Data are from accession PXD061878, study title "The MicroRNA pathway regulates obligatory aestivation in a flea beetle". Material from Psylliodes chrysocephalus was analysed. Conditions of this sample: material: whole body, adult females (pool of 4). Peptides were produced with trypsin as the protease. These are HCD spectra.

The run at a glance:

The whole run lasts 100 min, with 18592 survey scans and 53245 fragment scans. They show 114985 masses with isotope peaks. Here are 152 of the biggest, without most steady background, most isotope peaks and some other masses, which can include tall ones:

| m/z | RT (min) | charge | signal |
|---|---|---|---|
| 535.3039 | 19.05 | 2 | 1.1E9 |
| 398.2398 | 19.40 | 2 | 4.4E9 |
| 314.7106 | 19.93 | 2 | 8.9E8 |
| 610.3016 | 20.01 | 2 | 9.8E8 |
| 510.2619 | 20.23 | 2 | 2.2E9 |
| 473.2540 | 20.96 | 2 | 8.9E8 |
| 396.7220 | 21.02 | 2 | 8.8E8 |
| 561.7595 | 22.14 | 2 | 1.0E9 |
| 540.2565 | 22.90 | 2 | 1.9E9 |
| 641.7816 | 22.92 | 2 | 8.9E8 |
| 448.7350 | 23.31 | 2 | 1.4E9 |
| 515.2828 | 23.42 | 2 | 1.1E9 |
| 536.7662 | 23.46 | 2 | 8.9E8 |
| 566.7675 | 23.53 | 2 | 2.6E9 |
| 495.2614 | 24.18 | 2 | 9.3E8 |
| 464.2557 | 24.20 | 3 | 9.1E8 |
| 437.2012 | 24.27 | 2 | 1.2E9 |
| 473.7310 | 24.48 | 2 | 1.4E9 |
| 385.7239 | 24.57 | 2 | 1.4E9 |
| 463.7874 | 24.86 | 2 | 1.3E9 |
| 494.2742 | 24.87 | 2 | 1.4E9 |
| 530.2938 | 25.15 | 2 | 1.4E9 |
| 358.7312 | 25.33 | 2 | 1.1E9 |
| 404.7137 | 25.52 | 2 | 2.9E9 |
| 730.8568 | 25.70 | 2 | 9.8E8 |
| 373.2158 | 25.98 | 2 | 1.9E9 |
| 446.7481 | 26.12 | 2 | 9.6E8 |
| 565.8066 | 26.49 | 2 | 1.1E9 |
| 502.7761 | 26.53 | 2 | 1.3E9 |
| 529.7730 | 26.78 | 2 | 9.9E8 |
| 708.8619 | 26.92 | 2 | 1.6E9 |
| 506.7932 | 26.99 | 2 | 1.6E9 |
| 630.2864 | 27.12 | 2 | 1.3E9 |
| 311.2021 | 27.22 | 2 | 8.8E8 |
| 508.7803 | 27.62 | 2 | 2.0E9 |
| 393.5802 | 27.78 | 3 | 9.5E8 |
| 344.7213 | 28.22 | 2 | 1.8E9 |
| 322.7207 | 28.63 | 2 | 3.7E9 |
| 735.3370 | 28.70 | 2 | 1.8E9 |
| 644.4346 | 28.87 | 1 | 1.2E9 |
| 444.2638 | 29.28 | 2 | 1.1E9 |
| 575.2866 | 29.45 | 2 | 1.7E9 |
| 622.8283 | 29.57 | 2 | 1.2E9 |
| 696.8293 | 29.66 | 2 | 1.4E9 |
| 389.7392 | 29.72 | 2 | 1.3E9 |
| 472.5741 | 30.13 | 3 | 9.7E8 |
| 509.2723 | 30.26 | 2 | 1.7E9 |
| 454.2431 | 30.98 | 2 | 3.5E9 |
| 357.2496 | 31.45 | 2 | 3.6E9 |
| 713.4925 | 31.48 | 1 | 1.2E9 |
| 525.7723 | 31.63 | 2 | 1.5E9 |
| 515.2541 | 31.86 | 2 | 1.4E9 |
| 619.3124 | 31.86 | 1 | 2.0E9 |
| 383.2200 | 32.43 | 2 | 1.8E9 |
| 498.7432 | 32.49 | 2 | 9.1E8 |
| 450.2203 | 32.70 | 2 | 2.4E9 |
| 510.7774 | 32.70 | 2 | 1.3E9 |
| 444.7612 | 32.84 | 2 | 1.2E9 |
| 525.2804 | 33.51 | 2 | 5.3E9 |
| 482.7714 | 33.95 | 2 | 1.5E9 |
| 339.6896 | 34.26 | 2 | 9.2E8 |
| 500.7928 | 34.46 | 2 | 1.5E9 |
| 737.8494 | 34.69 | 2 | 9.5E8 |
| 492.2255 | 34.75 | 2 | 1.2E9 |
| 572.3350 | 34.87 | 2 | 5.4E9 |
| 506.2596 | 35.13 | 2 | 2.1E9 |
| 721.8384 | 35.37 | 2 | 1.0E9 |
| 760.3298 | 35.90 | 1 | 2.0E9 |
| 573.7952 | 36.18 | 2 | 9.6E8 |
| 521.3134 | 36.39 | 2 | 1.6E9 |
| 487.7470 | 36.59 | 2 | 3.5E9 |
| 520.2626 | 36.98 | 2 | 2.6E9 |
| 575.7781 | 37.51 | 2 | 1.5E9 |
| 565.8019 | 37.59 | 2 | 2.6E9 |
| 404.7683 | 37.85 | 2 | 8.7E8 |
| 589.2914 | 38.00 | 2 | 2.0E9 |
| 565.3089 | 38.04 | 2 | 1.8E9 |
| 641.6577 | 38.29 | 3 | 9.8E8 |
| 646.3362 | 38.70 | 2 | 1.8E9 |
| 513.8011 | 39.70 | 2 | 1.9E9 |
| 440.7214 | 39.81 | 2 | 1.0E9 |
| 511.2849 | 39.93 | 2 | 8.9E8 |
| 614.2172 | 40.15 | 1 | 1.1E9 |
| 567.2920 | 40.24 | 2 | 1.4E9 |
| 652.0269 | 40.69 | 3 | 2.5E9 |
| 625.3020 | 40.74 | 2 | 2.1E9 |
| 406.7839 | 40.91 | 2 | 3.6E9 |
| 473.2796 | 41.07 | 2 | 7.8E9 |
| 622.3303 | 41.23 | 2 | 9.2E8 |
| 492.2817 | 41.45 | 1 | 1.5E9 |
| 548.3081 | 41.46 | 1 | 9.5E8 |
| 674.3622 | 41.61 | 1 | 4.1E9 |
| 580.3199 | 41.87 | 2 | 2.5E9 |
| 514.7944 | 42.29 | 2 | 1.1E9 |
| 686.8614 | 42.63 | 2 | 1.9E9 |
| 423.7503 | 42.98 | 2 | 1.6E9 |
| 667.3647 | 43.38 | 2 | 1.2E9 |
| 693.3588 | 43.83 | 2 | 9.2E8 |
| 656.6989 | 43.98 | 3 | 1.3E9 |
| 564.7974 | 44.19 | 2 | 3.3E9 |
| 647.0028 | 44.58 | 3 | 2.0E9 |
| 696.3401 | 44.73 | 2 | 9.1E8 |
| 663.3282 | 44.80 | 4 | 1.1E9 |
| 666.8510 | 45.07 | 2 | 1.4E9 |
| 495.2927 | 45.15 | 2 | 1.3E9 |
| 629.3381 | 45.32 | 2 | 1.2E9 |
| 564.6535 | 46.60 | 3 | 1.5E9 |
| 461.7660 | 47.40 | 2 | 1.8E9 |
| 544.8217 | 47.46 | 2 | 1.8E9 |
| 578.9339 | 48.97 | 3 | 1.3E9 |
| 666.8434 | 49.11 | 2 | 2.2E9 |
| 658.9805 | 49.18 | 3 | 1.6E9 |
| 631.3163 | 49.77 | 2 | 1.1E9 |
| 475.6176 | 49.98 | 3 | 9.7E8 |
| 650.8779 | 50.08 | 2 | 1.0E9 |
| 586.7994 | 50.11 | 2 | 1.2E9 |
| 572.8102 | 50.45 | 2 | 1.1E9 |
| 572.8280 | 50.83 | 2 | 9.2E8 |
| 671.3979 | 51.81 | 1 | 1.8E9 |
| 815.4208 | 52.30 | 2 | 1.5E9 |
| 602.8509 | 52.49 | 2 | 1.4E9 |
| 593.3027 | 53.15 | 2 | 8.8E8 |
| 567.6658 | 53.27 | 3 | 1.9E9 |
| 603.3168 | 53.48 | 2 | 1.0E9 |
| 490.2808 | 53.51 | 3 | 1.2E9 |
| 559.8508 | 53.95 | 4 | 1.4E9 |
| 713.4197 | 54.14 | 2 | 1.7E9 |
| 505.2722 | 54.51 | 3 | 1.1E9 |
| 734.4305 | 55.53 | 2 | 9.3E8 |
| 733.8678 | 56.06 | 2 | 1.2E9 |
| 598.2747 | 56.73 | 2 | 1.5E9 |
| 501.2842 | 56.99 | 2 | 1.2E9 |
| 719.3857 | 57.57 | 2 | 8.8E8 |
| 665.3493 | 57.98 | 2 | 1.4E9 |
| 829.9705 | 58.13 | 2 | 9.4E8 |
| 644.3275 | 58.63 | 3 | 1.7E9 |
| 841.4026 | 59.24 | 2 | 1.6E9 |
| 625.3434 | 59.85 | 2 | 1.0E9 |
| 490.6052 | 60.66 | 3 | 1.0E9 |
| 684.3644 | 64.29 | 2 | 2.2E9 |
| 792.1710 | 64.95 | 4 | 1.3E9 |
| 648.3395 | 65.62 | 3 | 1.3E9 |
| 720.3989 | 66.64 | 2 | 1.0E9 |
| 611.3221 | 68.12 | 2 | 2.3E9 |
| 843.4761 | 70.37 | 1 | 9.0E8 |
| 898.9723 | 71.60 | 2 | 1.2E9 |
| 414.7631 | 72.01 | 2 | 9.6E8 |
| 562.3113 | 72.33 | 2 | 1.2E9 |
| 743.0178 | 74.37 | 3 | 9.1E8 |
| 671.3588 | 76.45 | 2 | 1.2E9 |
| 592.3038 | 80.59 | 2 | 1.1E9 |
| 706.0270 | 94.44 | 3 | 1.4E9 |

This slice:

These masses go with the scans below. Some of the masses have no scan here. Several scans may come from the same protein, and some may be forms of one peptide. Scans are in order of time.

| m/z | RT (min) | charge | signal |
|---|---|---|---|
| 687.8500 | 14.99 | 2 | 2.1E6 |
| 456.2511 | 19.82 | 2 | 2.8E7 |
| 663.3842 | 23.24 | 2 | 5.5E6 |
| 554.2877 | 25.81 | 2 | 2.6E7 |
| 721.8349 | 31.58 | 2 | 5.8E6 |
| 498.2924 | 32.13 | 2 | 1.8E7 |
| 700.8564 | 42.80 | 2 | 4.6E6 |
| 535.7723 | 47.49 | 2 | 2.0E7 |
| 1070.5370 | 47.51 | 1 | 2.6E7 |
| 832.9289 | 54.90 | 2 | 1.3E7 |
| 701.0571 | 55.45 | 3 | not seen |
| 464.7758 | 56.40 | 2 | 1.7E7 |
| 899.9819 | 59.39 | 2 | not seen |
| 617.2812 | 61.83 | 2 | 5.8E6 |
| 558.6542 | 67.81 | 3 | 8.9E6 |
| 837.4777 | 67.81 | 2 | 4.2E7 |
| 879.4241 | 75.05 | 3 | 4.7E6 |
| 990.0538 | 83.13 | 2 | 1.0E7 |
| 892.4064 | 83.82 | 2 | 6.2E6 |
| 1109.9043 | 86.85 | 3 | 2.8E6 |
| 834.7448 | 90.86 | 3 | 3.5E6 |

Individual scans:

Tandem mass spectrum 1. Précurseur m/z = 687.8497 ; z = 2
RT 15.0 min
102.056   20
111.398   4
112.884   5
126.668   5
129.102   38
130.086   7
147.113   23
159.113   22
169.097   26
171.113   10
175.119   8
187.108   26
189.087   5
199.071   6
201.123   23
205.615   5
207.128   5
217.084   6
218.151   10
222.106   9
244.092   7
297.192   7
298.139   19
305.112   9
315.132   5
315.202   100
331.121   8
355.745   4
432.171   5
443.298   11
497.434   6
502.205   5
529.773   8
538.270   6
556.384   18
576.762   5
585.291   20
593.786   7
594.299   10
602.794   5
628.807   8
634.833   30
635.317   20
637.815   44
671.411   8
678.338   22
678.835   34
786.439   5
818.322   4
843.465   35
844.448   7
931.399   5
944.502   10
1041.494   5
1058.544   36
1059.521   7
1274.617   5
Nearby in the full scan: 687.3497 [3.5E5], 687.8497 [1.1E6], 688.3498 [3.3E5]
Likeliest peptide: VSENTGDDLKPAK with an M+1 precursor
Confidence: 0.99
Protein: Apolipoprotein D (PSYICH_LOCUS15107, A0A9P0D6Y8)
Annotated peaks: imm. E = 102.056, y1-H2O = 129.102, y1-NH3 = 130.086, y1 = 147.113, a2 = 159.113, b2-H2O = 169.097, b2 = 187.108, int. SE-CO = 189.087, int. SE-H2O = 199.071, y2-NH3 = 201.123, int. SE = 217.084, y2 = 218.151, int. EN = 244.092, y3-H2O = 297.192, b3-H2O = 298.139, y3 = 315.202, int. SENT = 432.171, y4 = 443.298, y10(2+) = 529.773, y5 = 556.384, y11-H2O(2+) = 585.291, y11(2+) = 594.299, y12-H2O(2+) = 628.807, y12(2+) = 637.815, y6 = 671.411, p-H2O(2+) = 678.338, p-NH3(2+) = 678.835, y7 = 786.439, b8 = 818.322, y8 = 843.465, b9 = 931.399, y9 = 944.502, b10-H2O = 1041.494, y10 = 1058.544, y12 = 1274.617

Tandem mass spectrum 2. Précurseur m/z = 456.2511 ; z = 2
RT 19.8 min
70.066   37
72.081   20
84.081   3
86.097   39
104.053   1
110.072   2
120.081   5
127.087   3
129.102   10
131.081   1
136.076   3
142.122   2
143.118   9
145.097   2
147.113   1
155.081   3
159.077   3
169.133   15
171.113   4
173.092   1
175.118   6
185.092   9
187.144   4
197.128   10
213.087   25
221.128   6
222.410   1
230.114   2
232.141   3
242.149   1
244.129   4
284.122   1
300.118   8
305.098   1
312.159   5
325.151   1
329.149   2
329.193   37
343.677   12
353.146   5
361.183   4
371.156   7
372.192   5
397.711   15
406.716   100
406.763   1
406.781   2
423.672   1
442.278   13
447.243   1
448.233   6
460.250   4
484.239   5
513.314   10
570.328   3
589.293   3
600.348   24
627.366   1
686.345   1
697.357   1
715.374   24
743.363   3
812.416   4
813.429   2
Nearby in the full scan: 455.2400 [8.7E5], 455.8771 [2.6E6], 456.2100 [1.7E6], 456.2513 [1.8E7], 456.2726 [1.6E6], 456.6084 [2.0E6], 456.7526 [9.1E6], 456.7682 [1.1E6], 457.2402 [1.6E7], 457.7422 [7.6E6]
Likeliest peptide: VPDSAIPGR
Confidence: 0.99
Protein: Apolipoprotein D (PSYICH_LOCUS15107, A0A9P0D6Y8)
Annotated peaks: imm. P = 70.066, imm. V = 72.081, imm. L/I = 86.097, int. PG-CO = 127.087, int. SA-CO = 131.081, int. PG = 155.081, int. SA = 159.077, a2 = 169.133, y1 = 175.118, int. PD-CO = 185.092, b2 = 197.128, int. PD = 213.087, y2 = 232.141, int. PDS = 300.118, b3 = 312.159, y3 = 329.193, int. PDSA = 371.156, y8-H2O(2+) = 397.711, y8(2+) = 406.716, y4 = 442.278, p-H2O(2+) = 447.243, int. PDSAI = 484.239, y5 = 513.314, y6 = 600.348, y7-H2O = 697.357, y7 = 715.374

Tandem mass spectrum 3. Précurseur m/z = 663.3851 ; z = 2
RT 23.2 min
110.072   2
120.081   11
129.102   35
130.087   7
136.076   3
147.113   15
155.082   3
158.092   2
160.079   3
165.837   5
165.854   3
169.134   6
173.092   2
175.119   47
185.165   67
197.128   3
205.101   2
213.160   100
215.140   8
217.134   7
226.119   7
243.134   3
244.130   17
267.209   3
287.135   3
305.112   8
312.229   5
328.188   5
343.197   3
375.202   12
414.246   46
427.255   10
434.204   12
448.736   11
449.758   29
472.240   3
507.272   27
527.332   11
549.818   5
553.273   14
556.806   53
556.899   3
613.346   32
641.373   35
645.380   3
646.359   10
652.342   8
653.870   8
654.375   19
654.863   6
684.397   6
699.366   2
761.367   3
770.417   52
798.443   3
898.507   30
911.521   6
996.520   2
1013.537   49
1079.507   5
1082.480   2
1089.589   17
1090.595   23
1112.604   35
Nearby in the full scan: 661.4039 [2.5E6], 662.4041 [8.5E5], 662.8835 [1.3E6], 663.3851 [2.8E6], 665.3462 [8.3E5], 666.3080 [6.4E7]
Likeliest peptide: VLVDKENLPAAR with an M+1 precursor
Confidence: 0.99
Protein: 6-phosphogluconolactonase (PSYICH_LOCUS2358, A0A9P0G4B4)
Annotated peaks: y1-NH3 = 158.092, y1 = 175.119, a2 = 185.165, b2 = 213.160, int. DK = 244.130, b3 = 312.229, int. LVD = 328.188, int. VDK = 343.197, y4 = 414.246, b4 = 427.255, y8(2+) = 449.758, int. VDKE = 472.240, y9(2+) = 507.272, y5 = 527.332, y10(2+) = 556.806, y11(2+) = 613.346, y6 = 641.373, p-NH3(2+) = 654.375, b6 = 684.397, y7 = 770.417, b7 = 798.443, y8 = 898.507, b8 = 911.521, y9-NH3 = 996.520, y9 = 1013.537, y10 = 1112.604

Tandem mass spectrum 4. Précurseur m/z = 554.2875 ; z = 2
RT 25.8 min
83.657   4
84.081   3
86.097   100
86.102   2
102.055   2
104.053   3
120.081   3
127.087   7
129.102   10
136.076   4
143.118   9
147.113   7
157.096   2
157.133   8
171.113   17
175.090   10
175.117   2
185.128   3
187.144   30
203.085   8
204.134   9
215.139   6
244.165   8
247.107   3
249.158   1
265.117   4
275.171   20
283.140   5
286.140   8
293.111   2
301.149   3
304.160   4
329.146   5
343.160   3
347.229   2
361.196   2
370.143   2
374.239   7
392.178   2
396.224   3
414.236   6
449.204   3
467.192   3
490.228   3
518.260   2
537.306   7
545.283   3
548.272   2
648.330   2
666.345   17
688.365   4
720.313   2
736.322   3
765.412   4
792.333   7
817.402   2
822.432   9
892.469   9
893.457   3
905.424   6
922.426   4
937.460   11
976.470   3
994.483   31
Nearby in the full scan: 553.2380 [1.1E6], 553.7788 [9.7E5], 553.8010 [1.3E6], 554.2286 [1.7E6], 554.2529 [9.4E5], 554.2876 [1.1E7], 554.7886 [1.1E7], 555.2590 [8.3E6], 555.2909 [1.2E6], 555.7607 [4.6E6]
Likeliest peptide: IGDGVEYVAGK
Confidence: 0.99
Protein: Apolipoprotein D (PSYICH_LOCUS15107, A0A9P0D6Y8)
Annotated peaks: imm. K-NH3 = 84.081, imm. L/I = 86.097, imm. E = 102.055, y1-H2O = 129.102, imm. Y = 136.076, a2 = 143.118, y1 = 147.113, int. GV = 157.096, b2 = 171.113, y2 = 204.134, int. EY-CO = 265.117, y3 = 275.171, b3 = 286.140, int. EY = 293.111, int. GDGV = 329.146, b4 = 343.160, y4 = 374.239, int. VEY = 392.178, int. GVEY = 449.204, y5 = 537.306, p-H2O(2+) = 545.283, y6-H2O = 648.330, y6 = 666.345, y7 = 765.412, y8 = 822.432, y9 = 937.460, y10-H2O = 976.470, y10 = 994.483

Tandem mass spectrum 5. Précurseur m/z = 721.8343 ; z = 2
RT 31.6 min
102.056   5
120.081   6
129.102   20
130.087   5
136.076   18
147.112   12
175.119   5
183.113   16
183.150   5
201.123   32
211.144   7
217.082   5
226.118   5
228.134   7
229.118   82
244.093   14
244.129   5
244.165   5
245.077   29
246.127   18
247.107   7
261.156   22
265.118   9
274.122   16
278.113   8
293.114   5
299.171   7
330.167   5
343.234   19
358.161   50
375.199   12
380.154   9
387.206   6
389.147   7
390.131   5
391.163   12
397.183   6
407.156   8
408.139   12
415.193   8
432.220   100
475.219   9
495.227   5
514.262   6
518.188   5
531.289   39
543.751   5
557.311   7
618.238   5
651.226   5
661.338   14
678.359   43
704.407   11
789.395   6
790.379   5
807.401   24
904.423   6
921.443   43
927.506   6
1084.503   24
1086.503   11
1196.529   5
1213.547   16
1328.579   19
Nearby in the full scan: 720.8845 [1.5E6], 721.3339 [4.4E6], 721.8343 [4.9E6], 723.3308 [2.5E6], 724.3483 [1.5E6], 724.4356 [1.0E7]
Likeliest peptide: IDEYNEFVGNNK with an M+1 precursor
Confidence: 0.99
Protein: NIPSNAP domain-containing protein (PSYICH_LOCUS609, A0A9P0G696)
Annotated peaks: imm. E = 102.056, imm. F = 120.081, y1-H2O = 129.102, y1-NH3 = 130.087, imm. Y = 136.076, y1 = 147.112, a2 = 201.123, int. DE-CO = 217.082, b2 = 229.118, int. NE = 244.093, y2-NH3 = 244.129, int. DE = 245.077, y2 = 261.156, int. EY-CO = 265.118, int. YN = 278.113, int. EY = 293.114, a3 = 330.167, b3 = 358.161, y3 = 375.199, int. EYN-H2O = 389.147, int. DEY-H2O = 390.131, int. NEF = 391.163, int. EYN = 407.156, int. DEY = 408.139, y4-NH3 = 415.193, y4 = 432.220, y5-NH3 = 514.262, y5 = 531.289, b5-NH3 = 618.238, y6 = 678.359, y7-H2O = 789.395, y7-NH3 = 790.379, y7 = 807.401, y8-NH3 = 904.423, y8 = 921.443, y9 = 1084.503, y10-NH3 = 1196.529, y10 = 1213.547, y11 = 1328.579

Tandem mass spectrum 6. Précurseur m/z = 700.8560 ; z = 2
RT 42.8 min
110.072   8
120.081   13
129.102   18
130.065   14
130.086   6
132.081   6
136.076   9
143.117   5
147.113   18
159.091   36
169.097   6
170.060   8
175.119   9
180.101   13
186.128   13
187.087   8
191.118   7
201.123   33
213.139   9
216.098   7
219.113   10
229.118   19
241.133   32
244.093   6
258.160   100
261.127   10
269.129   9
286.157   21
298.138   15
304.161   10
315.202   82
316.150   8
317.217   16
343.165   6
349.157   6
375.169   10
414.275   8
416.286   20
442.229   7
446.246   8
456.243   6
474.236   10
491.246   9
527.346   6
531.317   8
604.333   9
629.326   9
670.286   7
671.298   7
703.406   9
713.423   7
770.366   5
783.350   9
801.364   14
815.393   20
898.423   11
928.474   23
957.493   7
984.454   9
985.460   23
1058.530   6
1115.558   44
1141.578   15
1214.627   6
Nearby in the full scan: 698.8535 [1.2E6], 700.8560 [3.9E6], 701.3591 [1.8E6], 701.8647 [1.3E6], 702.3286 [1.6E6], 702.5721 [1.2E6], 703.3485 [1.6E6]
Likeliest peptide: WVGTDEADLVPAK
Confidence: 0.99
Protein: Chromo domain-containing protein (PSYICH_LOCUS14900, A0A9P0D3A6)
Annotated peaks: y1-H2O = 129.102, y1-NH3 = 130.086, y1 = 147.113, imm. W = 159.091, int. PA = 169.097, y2-NH3 = 201.123, int. DL = 229.118, a2 = 258.160, b2 = 286.157, y3 = 315.202, y4 = 414.275, y5 = 527.346, b6-H2O = 670.286, y7 = 713.423, y9 = 957.493, y10 = 1058.530, y11 = 1115.558, y12 = 1214.627

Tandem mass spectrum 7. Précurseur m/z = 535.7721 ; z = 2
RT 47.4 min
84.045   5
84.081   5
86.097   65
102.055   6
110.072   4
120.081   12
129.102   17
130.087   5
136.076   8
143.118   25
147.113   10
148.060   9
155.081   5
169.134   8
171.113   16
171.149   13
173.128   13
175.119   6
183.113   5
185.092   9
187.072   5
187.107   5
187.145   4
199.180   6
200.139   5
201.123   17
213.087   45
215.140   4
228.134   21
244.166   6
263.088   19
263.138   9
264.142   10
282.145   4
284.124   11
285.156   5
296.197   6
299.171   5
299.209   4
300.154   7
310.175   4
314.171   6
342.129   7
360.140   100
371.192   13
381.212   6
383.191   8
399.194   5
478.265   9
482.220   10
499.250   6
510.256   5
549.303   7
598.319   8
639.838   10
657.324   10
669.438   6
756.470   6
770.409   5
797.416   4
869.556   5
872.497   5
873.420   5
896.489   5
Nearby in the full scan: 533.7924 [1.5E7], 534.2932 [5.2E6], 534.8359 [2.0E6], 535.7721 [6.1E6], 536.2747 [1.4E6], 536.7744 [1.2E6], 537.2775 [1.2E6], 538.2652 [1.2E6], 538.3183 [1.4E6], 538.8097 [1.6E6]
Likeliest peptide: VQGLEAIPDE
Confidence: 0.99
Protein: NADH dehydrogenase [ubiquinone] 1 alpha subcomplex subunit 1 (PSYICH_LOCUS3487, A0A9P0CPN4)
Annotated peaks: imm. E-H2O = 84.045, imm. L/I = 86.097, imm. E = 102.055, y1 = 148.060, a2 = 200.139, b2 = 228.134, y2 = 263.088, int. GLE-H2O = 282.145, b3 = 285.156, int. QGL = 299.171, int. GLE = 300.154, int. LEA = 314.171, y3-H2O = 342.129, y3 = 360.140, int. GLEA = 371.192, b4-NH3 = 381.212, b5-NH3 = 510.256, b6 = 598.319

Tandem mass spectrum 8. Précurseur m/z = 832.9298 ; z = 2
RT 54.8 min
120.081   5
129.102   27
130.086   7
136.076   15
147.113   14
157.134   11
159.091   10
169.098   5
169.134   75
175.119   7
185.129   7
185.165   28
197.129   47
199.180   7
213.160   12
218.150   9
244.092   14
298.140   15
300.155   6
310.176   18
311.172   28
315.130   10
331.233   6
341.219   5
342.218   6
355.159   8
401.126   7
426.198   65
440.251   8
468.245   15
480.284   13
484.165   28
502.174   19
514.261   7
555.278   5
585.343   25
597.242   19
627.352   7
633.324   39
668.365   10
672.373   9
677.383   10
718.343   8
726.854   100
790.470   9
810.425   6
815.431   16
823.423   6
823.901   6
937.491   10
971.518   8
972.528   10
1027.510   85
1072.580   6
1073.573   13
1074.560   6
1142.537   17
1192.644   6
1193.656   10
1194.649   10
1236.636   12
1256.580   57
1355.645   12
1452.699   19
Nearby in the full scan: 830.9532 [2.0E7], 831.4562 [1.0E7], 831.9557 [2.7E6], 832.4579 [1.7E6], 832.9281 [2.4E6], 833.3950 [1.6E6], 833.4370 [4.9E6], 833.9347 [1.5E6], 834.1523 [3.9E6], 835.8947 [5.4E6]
Likeliest peptide: LVPVNDPDSTFGLYK
Confidence: 0.99
Protein: 6-phosphogluconolactonase (PSYICH_LOCUS2358, A0A9P0G4B4)
Annotated peaks: imm. F = 120.081, y1-H2O = 129.102, y1-NH3 = 130.086, imm. Y = 136.076, y1 = 147.113, a2 = 185.165, b2 = 213.160, y2 = 310.176, int. PVN = 311.172, int. PVND = 426.198, y4 = 480.284, y9(2+) = 514.261, y5 = 627.352, y13-NH3(2+) = 718.343, y13(2+) = 726.854, y7 = 815.431, y9 = 1027.510, y10 = 1142.537, y11 = 1256.580, y12 = 1355.645, y13 = 1452.699

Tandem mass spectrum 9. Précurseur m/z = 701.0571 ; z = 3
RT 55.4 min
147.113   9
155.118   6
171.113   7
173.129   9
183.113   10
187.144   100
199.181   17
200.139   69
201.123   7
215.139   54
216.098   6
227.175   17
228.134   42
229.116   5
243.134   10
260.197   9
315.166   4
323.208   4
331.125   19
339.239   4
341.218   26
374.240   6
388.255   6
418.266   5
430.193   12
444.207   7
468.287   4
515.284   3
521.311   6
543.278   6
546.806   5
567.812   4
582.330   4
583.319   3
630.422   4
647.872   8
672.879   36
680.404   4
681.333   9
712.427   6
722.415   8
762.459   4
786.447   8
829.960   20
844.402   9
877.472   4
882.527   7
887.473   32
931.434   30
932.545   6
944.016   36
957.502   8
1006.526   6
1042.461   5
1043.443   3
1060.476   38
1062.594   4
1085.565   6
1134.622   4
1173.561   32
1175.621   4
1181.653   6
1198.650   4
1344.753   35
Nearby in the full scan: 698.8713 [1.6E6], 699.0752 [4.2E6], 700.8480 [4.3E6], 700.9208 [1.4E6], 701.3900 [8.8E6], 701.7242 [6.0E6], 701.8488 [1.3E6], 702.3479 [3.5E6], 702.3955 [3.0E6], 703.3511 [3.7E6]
Likeliest peptide: TLIDSGAVPLKEDQFVQIK
Confidence: 0.99
Protein: 6-phosphogluconolactonase (PSYICH_LOCUS2358, A0A9P0G4B4)
Annotated peaks: y1 = 147.113, int. AV = 171.113, a2 = 187.144, int. LI-CO = 199.181, b2 = 215.139, int. SGA = 216.098, int. LI = 227.175, y2 = 260.197, int. SGAV = 315.166, int. DSGA = 331.125, int. PLK = 339.239, y3 = 388.255, y9(2+) = 567.812, y11(2+) = 672.879, y12(2+) = 722.415, y6 = 762.459, y14(2+) = 786.447, y15(2+) = 829.960, y7 = 877.472, y16(2+) = 887.473, y17(2+) = 944.016, y8 = 1006.526, y9 = 1134.622, y11 = 1344.753
Apparently also in the isolation window: NLLESYC[Carbamidomethyl]FNIK (2+, m/z 700.85): b2 = 228.134, b3 = 341.218, y3 = 374.240, y4 = 521.311, y6 = 844.402, y7 = 931.434, y8 = 1060.476, y9 = 1173.561

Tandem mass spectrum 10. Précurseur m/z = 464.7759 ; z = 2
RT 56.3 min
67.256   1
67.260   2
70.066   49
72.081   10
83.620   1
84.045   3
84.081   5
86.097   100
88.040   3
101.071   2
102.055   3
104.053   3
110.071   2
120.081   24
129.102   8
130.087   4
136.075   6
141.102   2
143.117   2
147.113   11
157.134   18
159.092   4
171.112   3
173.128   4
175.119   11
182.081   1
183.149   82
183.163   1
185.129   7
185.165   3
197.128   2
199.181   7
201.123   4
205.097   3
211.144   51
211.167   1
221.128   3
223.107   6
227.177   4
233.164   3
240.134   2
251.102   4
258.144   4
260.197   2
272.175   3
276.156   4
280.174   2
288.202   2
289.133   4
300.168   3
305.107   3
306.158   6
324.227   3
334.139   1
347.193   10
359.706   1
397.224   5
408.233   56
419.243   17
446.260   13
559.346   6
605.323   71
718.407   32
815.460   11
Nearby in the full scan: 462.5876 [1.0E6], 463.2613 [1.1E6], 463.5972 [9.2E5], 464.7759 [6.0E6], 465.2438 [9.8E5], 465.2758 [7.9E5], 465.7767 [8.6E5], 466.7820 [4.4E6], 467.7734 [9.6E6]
Likeliest peptide: LPIWIMR
Confidence: 0.99
Protein: Uroporphyrinogen decarboxylase (PSYICH_LOCUS4546, A0A9P0CQX9)
Annotated peaks: imm. P = 70.066, imm. L/I = 86.097, imm. M = 104.053, imm. W = 159.092, y1 = 175.119, a2 = 183.149, b2 = 211.144, int. IW-CO = 272.175, y2-NH3 = 289.133, int. IW = 300.168, y2 = 306.158, b3 = 324.227, y5(2+) = 359.706, int. PIW = 397.224, y6(2+) = 408.233, y3 = 419.243, y4 = 605.323, y5 = 718.407, y6 = 815.460

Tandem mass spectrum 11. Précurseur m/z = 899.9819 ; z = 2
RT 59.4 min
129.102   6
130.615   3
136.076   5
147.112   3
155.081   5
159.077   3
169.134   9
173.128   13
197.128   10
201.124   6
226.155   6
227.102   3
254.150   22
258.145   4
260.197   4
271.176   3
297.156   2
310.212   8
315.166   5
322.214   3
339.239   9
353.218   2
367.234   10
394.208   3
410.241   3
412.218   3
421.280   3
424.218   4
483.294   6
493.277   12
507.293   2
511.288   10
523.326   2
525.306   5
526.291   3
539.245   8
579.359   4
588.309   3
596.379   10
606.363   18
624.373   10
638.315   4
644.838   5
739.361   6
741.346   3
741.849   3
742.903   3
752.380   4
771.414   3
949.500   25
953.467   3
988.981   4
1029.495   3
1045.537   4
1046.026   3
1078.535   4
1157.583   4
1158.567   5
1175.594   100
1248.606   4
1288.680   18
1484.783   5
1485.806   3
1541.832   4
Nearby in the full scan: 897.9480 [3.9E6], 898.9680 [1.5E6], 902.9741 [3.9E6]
Likeliest peptide: TGVGPVLPEPLTVDNYK
Confidence: 0.99
Protein: Uroporphyrinogen decarboxylase (PSYICH_LOCUS4546, A0A9P0CQX9)
Annotated peaks: y1-H2O = 129.102, imm. Y = 136.076, y1 = 147.112, int. GP = 155.081, b2 = 159.077, int. PV-CO = 169.134, int. TV-CO = 173.128, int. PV = 197.128, int. TV = 201.124, int. PE = 227.102, int. VGP = 254.150, b3 = 258.145, b4-H2O = 297.156, int. PVL = 310.212, b4 = 315.166, int. VGPV = 353.218, int. GPVL = 367.234, b5-H2O = 394.208, b5 = 412.218, y3 = 424.218, a6 = 483.294, b6-H2O = 493.277, b6 = 511.288, int. PLTVD = 526.291, y4 = 539.245, a7 = 596.379, b7-H2O = 606.363, b7 = 624.373, y5 = 638.315, y11(2+) = 644.838, y6 = 739.361, y13(2+) = 742.903, y14(2+) = 771.414, y8 = 949.500, y9 = 1078.535, y10-H2O = 1157.583, y10-NH3 = 1158.567, y10 = 1175.594, y11 = 1288.680, y13 = 1484.783, y14 = 1541.832

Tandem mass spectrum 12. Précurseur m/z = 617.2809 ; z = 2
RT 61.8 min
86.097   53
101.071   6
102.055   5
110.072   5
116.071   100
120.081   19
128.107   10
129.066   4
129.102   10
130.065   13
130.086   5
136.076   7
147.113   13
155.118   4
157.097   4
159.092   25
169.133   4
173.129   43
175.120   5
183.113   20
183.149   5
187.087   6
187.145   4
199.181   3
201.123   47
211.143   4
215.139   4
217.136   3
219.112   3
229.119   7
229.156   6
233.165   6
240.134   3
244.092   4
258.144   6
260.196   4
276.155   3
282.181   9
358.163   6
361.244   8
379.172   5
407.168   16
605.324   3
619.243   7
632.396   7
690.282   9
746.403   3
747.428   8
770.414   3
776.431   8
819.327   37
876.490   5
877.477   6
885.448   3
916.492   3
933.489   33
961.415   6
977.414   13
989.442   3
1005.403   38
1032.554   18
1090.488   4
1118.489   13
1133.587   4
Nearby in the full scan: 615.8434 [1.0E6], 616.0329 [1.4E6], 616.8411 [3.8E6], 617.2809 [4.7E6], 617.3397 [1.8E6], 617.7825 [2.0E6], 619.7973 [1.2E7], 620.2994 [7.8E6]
Likeliest peptide: [Gln->pyro-Glu]-QSAHPDAEWLP
Confidence: 0.80
Protein: Apolipoprotein D (PSYICH_LOCUS15107, A0A9P0D6Y8), if the peptide is right
Annotated peaks: imm. L/I = 86.097, imm. Q = 101.071, imm. E = 102.055, imm. H = 110.072, y1 = 116.071, imm. W = 159.092, y2-H2O = 211.143, y2 = 229.156, a4 = 379.172, b4 = 407.168, b6 = 619.243, b7 = 690.282, b8 = 819.327, a9 = 977.414, b9 = 1005.403, a10 = 1090.488, b10 = 1118.489

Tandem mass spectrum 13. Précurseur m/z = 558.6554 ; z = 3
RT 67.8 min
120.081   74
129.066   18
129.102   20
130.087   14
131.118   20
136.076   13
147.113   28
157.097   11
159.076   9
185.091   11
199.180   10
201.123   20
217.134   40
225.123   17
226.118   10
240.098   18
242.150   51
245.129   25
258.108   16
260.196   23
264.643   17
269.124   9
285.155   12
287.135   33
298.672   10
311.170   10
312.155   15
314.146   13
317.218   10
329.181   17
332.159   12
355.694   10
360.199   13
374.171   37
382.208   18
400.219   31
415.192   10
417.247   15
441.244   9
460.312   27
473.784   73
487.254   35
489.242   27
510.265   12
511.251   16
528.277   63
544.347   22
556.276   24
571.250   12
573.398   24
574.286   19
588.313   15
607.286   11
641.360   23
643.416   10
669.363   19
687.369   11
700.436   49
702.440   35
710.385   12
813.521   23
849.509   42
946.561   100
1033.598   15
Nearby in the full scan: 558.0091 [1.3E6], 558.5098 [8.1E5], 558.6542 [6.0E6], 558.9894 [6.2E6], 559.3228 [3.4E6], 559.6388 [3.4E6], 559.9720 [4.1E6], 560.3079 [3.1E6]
Likeliest peptide: LQSAQISPFELSIIK
Confidence: 0.99
Protein: Apolipoprotein D (PSYICH_LOCUS15107, A0A9P0D6Y8)
Annotated peaks: imm. F = 120.081, y1-H2O = 129.102, y1-NH3 = 130.087, y1 = 147.113, int. SP-CO = 157.097, int. SA = 159.076, int. SP = 185.091, int. IS = 201.123, int. PF-CO = 217.134, b2-NH3 = 225.123, b2 = 242.150, int. PF = 245.129, y2 = 260.196, int. QSA-H2O = 269.124, int. QSA = 287.135, b3-H2O = 311.170, b3-NH3 = 312.155, b3 = 329.181, int. SPF = 332.159, int. PFE = 374.171, b4-H2O = 382.208, b4 = 400.219, int. QSAQ = 415.192, y4 = 460.312, y8(2+) = 473.784, int. PFEL = 487.254, b5-H2O = 510.265, b5-NH3 = 511.251, b5 = 528.277, y5 = 573.398, int. PFELS = 574.286, b6 = 641.360, int. PFELSI = 687.369, y6 = 702.440, b7-H2O = 710.385, y7 = 849.509, y8 = 946.561, y9 = 1033.598

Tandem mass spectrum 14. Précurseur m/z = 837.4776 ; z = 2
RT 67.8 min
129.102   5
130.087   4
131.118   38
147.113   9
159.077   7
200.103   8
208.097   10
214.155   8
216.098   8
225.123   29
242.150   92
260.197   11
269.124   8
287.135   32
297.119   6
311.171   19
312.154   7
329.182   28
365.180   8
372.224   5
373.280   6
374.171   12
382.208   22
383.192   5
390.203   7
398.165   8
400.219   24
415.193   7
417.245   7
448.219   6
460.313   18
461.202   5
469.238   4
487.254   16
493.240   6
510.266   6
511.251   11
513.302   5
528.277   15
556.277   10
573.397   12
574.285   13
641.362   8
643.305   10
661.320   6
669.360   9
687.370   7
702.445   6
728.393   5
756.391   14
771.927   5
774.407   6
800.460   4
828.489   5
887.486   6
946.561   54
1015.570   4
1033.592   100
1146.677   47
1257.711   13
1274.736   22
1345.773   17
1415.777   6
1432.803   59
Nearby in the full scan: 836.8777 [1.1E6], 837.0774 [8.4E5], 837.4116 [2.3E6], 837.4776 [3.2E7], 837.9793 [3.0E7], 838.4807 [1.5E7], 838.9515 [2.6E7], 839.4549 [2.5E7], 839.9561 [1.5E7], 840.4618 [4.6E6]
Same neutral mass as scan 13, in a different charge state and at about the same time. Shared peaks include that scan's b6, y1, y2, y4, y5, y6, y8 and y9.
Likeliest peptide: LQSAQISPFELSIIK
Confidence: 0.99
Protein: Apolipoprotein D (PSYICH_LOCUS15107, A0A9P0D6Y8)
Annotated peaks: y1-H2O = 129.102, y1-NH3 = 130.087, y1 = 147.113, int. SA = 159.077, int. AQ = 200.103, a2 = 214.155, int. QS = 216.098, b2-NH3 = 225.123, b2 = 242.150, y2 = 260.197, int. QSA-H2O = 269.124, int. QSA = 287.135, b3-H2O = 311.171, b3-NH3 = 312.154, b3 = 329.182, a4 = 372.224, y3 = 373.280, int. PFE = 374.171, b4-H2O = 382.208, b4-NH3 = 383.192, int. FEL = 390.203, b4 = 400.219, int. QSAQ = 415.193, y4 = 460.313, int. SPFE = 461.202, int. PFEL = 487.254, b5-H2O = 510.266, b5-NH3 = 511.251, b5 = 528.277, y5 = 573.397, int. PFELS = 574.285, b6 = 641.362, int. PFELSI = 687.370, y6 = 702.445, b7 = 728.393, y14-H2O(2+) = 771.927, y8 = 946.561, y9 = 1033.592, y10 = 1146.677, y11-NH3 = 1257.711, y11 = 1274.736, y12 = 1345.773, y13-NH3 = 1415.777, y13 = 1432.803

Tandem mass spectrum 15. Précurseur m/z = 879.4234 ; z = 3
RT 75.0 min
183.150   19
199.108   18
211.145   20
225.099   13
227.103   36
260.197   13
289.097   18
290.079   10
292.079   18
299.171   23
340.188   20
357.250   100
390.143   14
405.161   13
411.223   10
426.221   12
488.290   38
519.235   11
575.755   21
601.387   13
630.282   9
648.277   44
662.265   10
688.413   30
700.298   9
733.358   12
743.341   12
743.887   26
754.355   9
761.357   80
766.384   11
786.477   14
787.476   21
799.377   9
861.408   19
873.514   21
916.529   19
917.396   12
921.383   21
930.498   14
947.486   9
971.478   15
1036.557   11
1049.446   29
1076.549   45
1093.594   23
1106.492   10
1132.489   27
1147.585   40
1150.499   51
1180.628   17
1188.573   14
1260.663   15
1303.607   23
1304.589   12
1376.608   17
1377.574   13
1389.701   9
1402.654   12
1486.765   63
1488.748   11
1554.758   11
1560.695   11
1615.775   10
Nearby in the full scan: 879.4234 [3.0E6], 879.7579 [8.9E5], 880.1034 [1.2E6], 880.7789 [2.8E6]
Likeliest peptide: HSFFEIC[Carbamidomethyl]QTPELAC[Carbamidomethyl]EVSLMPIK
Confidence: 0.99
Protein: Uroporphyrinogen decarboxylase (PSYICH_LOCUS4546, A0A9P0CQX9)
Annotated peaks: int. PI-CO = 183.150, int. TP = 199.108, int. PI = 211.145, b2 = 225.099, int. PE = 227.103, y2 = 260.197, int. C[Carbamidomethyl]Q = 289.097, int. C[Carbamidomethyl]E = 290.079, int. PEL = 340.188, y3 = 357.250, int. C[Carbamidomethyl]QT = 390.143, int. PELA = 411.223, y4 = 488.290, b4 = 519.235, b9(2+) = 575.755, b5 = 648.277, y6 = 688.413, int. PELAC[Carbamidomethyl]E = 700.298, b6-H2O = 743.341, y13(2+) = 743.887, b6 = 761.357, y7 = 787.476, y8 = 916.529, b7 = 921.383, b8 = 1049.446, y9 = 1076.549, b9-H2O = 1132.489, y10 = 1147.585, b9 = 1150.499, y11 = 1260.663, b11 = 1376.608, y12 = 1389.701, y13 = 1486.765, b13 = 1560.695

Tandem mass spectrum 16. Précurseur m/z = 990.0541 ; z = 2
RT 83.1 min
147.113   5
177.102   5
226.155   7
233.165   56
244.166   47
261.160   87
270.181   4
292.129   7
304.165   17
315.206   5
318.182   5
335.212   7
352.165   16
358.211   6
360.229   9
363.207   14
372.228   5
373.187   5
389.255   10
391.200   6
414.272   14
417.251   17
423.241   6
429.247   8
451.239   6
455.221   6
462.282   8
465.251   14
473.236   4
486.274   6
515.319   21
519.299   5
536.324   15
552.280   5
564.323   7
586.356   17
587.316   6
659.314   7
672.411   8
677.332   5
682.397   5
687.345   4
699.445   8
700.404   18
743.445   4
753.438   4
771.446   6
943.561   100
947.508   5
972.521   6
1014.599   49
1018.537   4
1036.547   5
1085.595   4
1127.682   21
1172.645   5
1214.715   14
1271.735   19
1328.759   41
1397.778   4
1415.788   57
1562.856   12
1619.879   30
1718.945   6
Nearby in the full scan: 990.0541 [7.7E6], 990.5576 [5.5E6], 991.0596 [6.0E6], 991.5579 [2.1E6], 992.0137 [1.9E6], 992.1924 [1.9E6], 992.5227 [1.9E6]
Likeliest peptide: FLVGFSGGSLAPFLATGLPK
Confidence: 0.99
Protein: 6-phosphogluconolactonase (PSYICH_LOCUS2358, A0A9P0G4B4)
Annotated peaks: y1 = 147.113, y2-H2O = 226.155, a2 = 233.165, y2 = 244.166, b2 = 261.160, int. LVG = 270.181, int. GFS = 292.129, int. VGF = 304.165, int. PFL = 358.211, b3 = 360.229, a4 = 389.255, int. VGFS = 391.200, y4 = 414.272, b4 = 417.251, int. LAPF = 429.247, y5 = 515.319, a5 = 536.324, b5 = 564.323, y6 = 586.356, int. PFLATG = 587.316, y7 = 699.445, y9 = 943.561, b10-H2O = 947.508, y10 = 1014.599, b11-H2O = 1018.537, b11 = 1036.547, y11 = 1127.682, y12 = 1214.715, y13 = 1271.735, y14 = 1328.759, y15-H2O = 1397.778, y15 = 1415.788, y16 = 1562.856, y17 = 1619.879, y18 = 1718.945

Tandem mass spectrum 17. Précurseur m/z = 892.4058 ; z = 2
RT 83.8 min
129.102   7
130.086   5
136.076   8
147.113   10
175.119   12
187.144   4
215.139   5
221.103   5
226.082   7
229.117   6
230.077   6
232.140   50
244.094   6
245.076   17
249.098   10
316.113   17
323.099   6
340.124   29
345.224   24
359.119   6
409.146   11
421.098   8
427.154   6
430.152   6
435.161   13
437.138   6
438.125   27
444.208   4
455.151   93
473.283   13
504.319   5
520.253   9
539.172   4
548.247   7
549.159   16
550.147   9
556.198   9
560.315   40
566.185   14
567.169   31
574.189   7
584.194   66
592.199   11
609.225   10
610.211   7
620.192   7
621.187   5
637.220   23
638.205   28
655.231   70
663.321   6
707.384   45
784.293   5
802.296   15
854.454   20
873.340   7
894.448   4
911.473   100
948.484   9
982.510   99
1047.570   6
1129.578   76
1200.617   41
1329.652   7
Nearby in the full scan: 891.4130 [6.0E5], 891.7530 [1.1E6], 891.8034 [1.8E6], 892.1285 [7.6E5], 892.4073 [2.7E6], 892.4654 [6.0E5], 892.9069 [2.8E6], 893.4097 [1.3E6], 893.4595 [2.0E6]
Likeliest peptide: [Gln->pyro-Glu]-QNNDEAFAGFFSQIGR
Confidence: 0.99
Protein: NIPSNAP domain-containing protein (PSYICH_LOCUS609, A0A9P0G696)
Annotated peaks: y1 = 175.119, b2 = 226.082, int. ND = 230.077, y2 = 232.140, int. DE = 245.076, int. DEA = 316.113, b3-NH3 = 323.099, b3 = 340.124, y3 = 345.224, int. NDE = 359.119, a4 = 427.154, b4-H2O = 437.138, b4-NH3 = 438.125, b4 = 455.151, y4 = 473.283, a5 = 556.198, y5 = 560.315, b5-H2O = 566.185, b5-NH3 = 567.169, b5 = 584.194, b6-H2O = 637.220, b6-NH3 = 638.205, b6 = 655.231, y6 = 707.384, b7-H2O = 784.293, b7 = 802.296, y7 = 854.454, b8 = 873.340, y8-NH3 = 894.448, y8 = 911.473, y9 = 982.510, y10 = 1129.578, y11 = 1200.617, y12 = 1329.652

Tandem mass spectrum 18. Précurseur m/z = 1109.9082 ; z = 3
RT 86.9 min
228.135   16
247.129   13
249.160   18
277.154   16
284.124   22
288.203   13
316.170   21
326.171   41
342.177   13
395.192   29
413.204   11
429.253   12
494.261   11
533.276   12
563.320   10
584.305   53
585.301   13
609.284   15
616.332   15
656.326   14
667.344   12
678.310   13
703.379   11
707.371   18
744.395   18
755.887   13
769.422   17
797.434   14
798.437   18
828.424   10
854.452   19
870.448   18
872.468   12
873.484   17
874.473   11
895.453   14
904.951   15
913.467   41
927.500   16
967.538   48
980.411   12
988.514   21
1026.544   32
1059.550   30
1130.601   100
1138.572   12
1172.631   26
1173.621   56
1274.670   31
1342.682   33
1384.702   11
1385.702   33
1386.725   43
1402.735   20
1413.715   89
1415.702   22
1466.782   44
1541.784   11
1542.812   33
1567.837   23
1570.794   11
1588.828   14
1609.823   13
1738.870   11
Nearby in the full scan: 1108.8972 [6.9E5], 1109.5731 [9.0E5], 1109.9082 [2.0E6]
Likeliest peptide: YIVNLGHGIYPDAPVESVQTFIDTIHSIDL with an M+1 precursor
Confidence: 0.99
Protein: Uroporphyrinogen decarboxylase (PSYICH_LOCUS4546, A0A9P0CQX9)
Annotated peaks: int. NL = 228.135, y2 = 247.129, a2 = 249.160, b2 = 277.154, int. PDA = 284.124, int. PVE = 326.171, int. PVES = 413.204, y5 = 584.305, b13(2+) = 707.371, b14(2+) = 755.887, b7 = 797.434, y7 = 798.437, b8 = 854.452, y8-H2O = 895.453, b17-NH3(2+) = 904.951, y8 = 913.467, b9 = 967.538, y9 = 1026.544, b10 = 1130.601, y10 = 1173.621, y11 = 1274.670, b12 = 1342.682, y12-H2O = 1384.702, y12-NH3 = 1385.702, y12 = 1402.735, b13 = 1413.715, y14-H2O = 1570.794, y14 = 1588.828, b15 = 1609.823, b16 = 1738.870

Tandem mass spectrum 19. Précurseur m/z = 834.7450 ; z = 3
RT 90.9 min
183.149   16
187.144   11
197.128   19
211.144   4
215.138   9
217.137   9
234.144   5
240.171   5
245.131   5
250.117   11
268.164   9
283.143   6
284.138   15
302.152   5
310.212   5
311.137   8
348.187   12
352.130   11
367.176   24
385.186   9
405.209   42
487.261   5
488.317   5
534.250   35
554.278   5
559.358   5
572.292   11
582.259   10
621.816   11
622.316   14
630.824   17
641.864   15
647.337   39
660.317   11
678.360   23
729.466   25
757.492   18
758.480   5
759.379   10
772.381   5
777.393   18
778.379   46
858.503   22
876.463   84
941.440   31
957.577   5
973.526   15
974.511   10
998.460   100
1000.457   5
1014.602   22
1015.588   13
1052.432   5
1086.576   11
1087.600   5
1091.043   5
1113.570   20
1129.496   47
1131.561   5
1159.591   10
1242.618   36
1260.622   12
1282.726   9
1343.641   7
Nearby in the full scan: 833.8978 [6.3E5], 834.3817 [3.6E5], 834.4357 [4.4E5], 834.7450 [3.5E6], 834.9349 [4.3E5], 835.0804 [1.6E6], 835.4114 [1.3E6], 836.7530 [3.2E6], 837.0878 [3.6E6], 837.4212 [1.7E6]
Likeliest peptide: VPLFGFSGAPWTLMGYMIEGGGSK
Confidence: 0.99
Protein: Uroporphyrinogen decarboxylase (PSYICH_LOCUS4546, A0A9P0CQX9)
Annotated peaks: int. PL-CO = 183.149, int. TL-CO = 187.144, b2 = 197.128, int. PL = 211.144, int. TL = 215.138, int. LM-CO = 217.137, y2 = 234.144, int. LM = 245.131, int. PW = 284.138, int. LMG = 302.152, b3 = 310.212, y4 = 348.187, int. MGY = 352.130, int. PWT-H2O = 367.176, int. PWT = 385.186, y5 = 405.209, y6 = 534.250, y7 = 647.337, y8 = 778.379, b9 = 876.463, y9 = 941.440, b10 = 973.526, y10 = 998.460, y11 = 1129.496, b11 = 1159.591, b12-H2O = 1242.618, b12 = 1260.622, y13 = 1343.641

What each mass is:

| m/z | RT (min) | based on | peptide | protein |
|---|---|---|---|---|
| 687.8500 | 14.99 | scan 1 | VSENTGDDLKPAK with an M+1 precursor | Apolipoprotein D (A0A9P0D6Y8) |
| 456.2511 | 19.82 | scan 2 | VPDSAIPGR | Apolipoprotein D (A0A9P0D6Y8) |
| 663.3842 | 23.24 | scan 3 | VLVDKENLPAAR with an M+1 precursor | 6-phosphogluconolactonase (A0A9P0G4B4) |
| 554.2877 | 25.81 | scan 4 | IGDGVEYVAGK | Apolipoprotein D (A0A9P0D6Y8) |
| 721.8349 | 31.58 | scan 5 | IDEYNEFVGNNK with an M+1 precursor | NIPSNAP domain-containing protein (A0A9P0G696) |
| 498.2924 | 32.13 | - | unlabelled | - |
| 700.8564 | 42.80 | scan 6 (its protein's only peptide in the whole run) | WVGTDEADLVPAK | Chromo domain-containing protein (A0A9P0D3A6) (rests on one peptide) |
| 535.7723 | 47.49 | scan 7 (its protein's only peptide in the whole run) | VQGLEAIPDE | NADH dehydrogenase [ubiquinone] 1 alpha subcomplex subunit 1 (A0A9P0CPN4) (rests on one peptide) |
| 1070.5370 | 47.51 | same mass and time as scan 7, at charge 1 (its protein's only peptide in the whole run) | VQGLEAIPDE | NADH dehydrogenase [ubiquinone] 1 alpha subcomplex subunit 1 (A0A9P0CPN4) (rests on one peptide) |
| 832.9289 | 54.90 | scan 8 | LVPVNDPDSTFGLYK | 6-phosphogluconolactonase (A0A9P0G4B4) |
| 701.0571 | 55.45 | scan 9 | TLIDSGAVPLKEDQFVQIK | 6-phosphogluconolactonase (A0A9P0G4B4) |
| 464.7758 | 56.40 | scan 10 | LPIWIMR | Uroporphyrinogen decarboxylase (A0A9P0CQX9) |
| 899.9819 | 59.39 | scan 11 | TGVGPVLPEPLTVDNYK | Uroporphyrinogen decarboxylase (A0A9P0CQX9) |
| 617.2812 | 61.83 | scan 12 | [Gln->pyro-Glu]-QSAHPDAEWLP (uncertain) | Apolipoprotein D (A0A9P0D6Y8), if the peptide is right |
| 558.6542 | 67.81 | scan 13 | LQSAQISPFELSIIK | Apolipoprotein D (A0A9P0D6Y8) |
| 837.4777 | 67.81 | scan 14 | LQSAQISPFELSIIK | Apolipoprotein D (A0A9P0D6Y8) |
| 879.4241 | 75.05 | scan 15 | HSFFEIC[Carbamidomethyl]QTPELAC[Carbamidomethyl]EVSLMPIK | Uroporphyrinogen decarboxylase (A0A9P0CQX9) |
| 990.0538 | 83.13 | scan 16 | FLVGFSGGSLAPFLATGLPK | 6-phosphogluconolactonase (A0A9P0G4B4) |
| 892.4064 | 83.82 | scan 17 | [Gln->pyro-Glu]-QNNDEAFAGFFSQIGR | NIPSNAP domain-containing protein (A0A9P0G696) |
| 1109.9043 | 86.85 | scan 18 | YIVNLGHGIYPDAPVESVQTFIDTIHSIDL with an M+1 precursor | Uroporphyrinogen decarboxylase (A0A9P0CQX9) |
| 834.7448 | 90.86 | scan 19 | VPLFGFSGAPWTLMGYMIEGGGSK | Uroporphyrinogen decarboxylase (A0A9P0CQX9) |

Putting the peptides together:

- Scans 1, 2, 4, 13 and 14: 4 peptides of Apolipoprotein D (PSYICH_LOCUS15107, A0A9P0D6Y8). These scans cover residues 100-108, 171-185, 222-232 and 240-252 of its 263 residues. Scan 12 may belong here too.
- Scans 3, 8, 9 and 16: 4 peptides of 6-phosphogluconolactonase (PSYICH_LOCUS2358, A0A9P0G4B4). These scans cover residues 34-53, 70-84, 86-104 and 205-216 of its 238 residues.
- Scans 5 and 17: 2 peptides of NIPSNAP domain-containing protein (PSYICH_LOCUS609, A0A9P0G696). These scans cover residues 120-131 and 197-212 of its 269 residues.
- Scans 10, 11, 15, 18 and 19: 5 peptides of Uroporphyrinogen decarboxylase (PSYICH_LOCUS4546, A0A9P0CQX9). These scans cover residues 26-32, 48-69, 97-113, 142-165 and 327-356 of its 356 residues.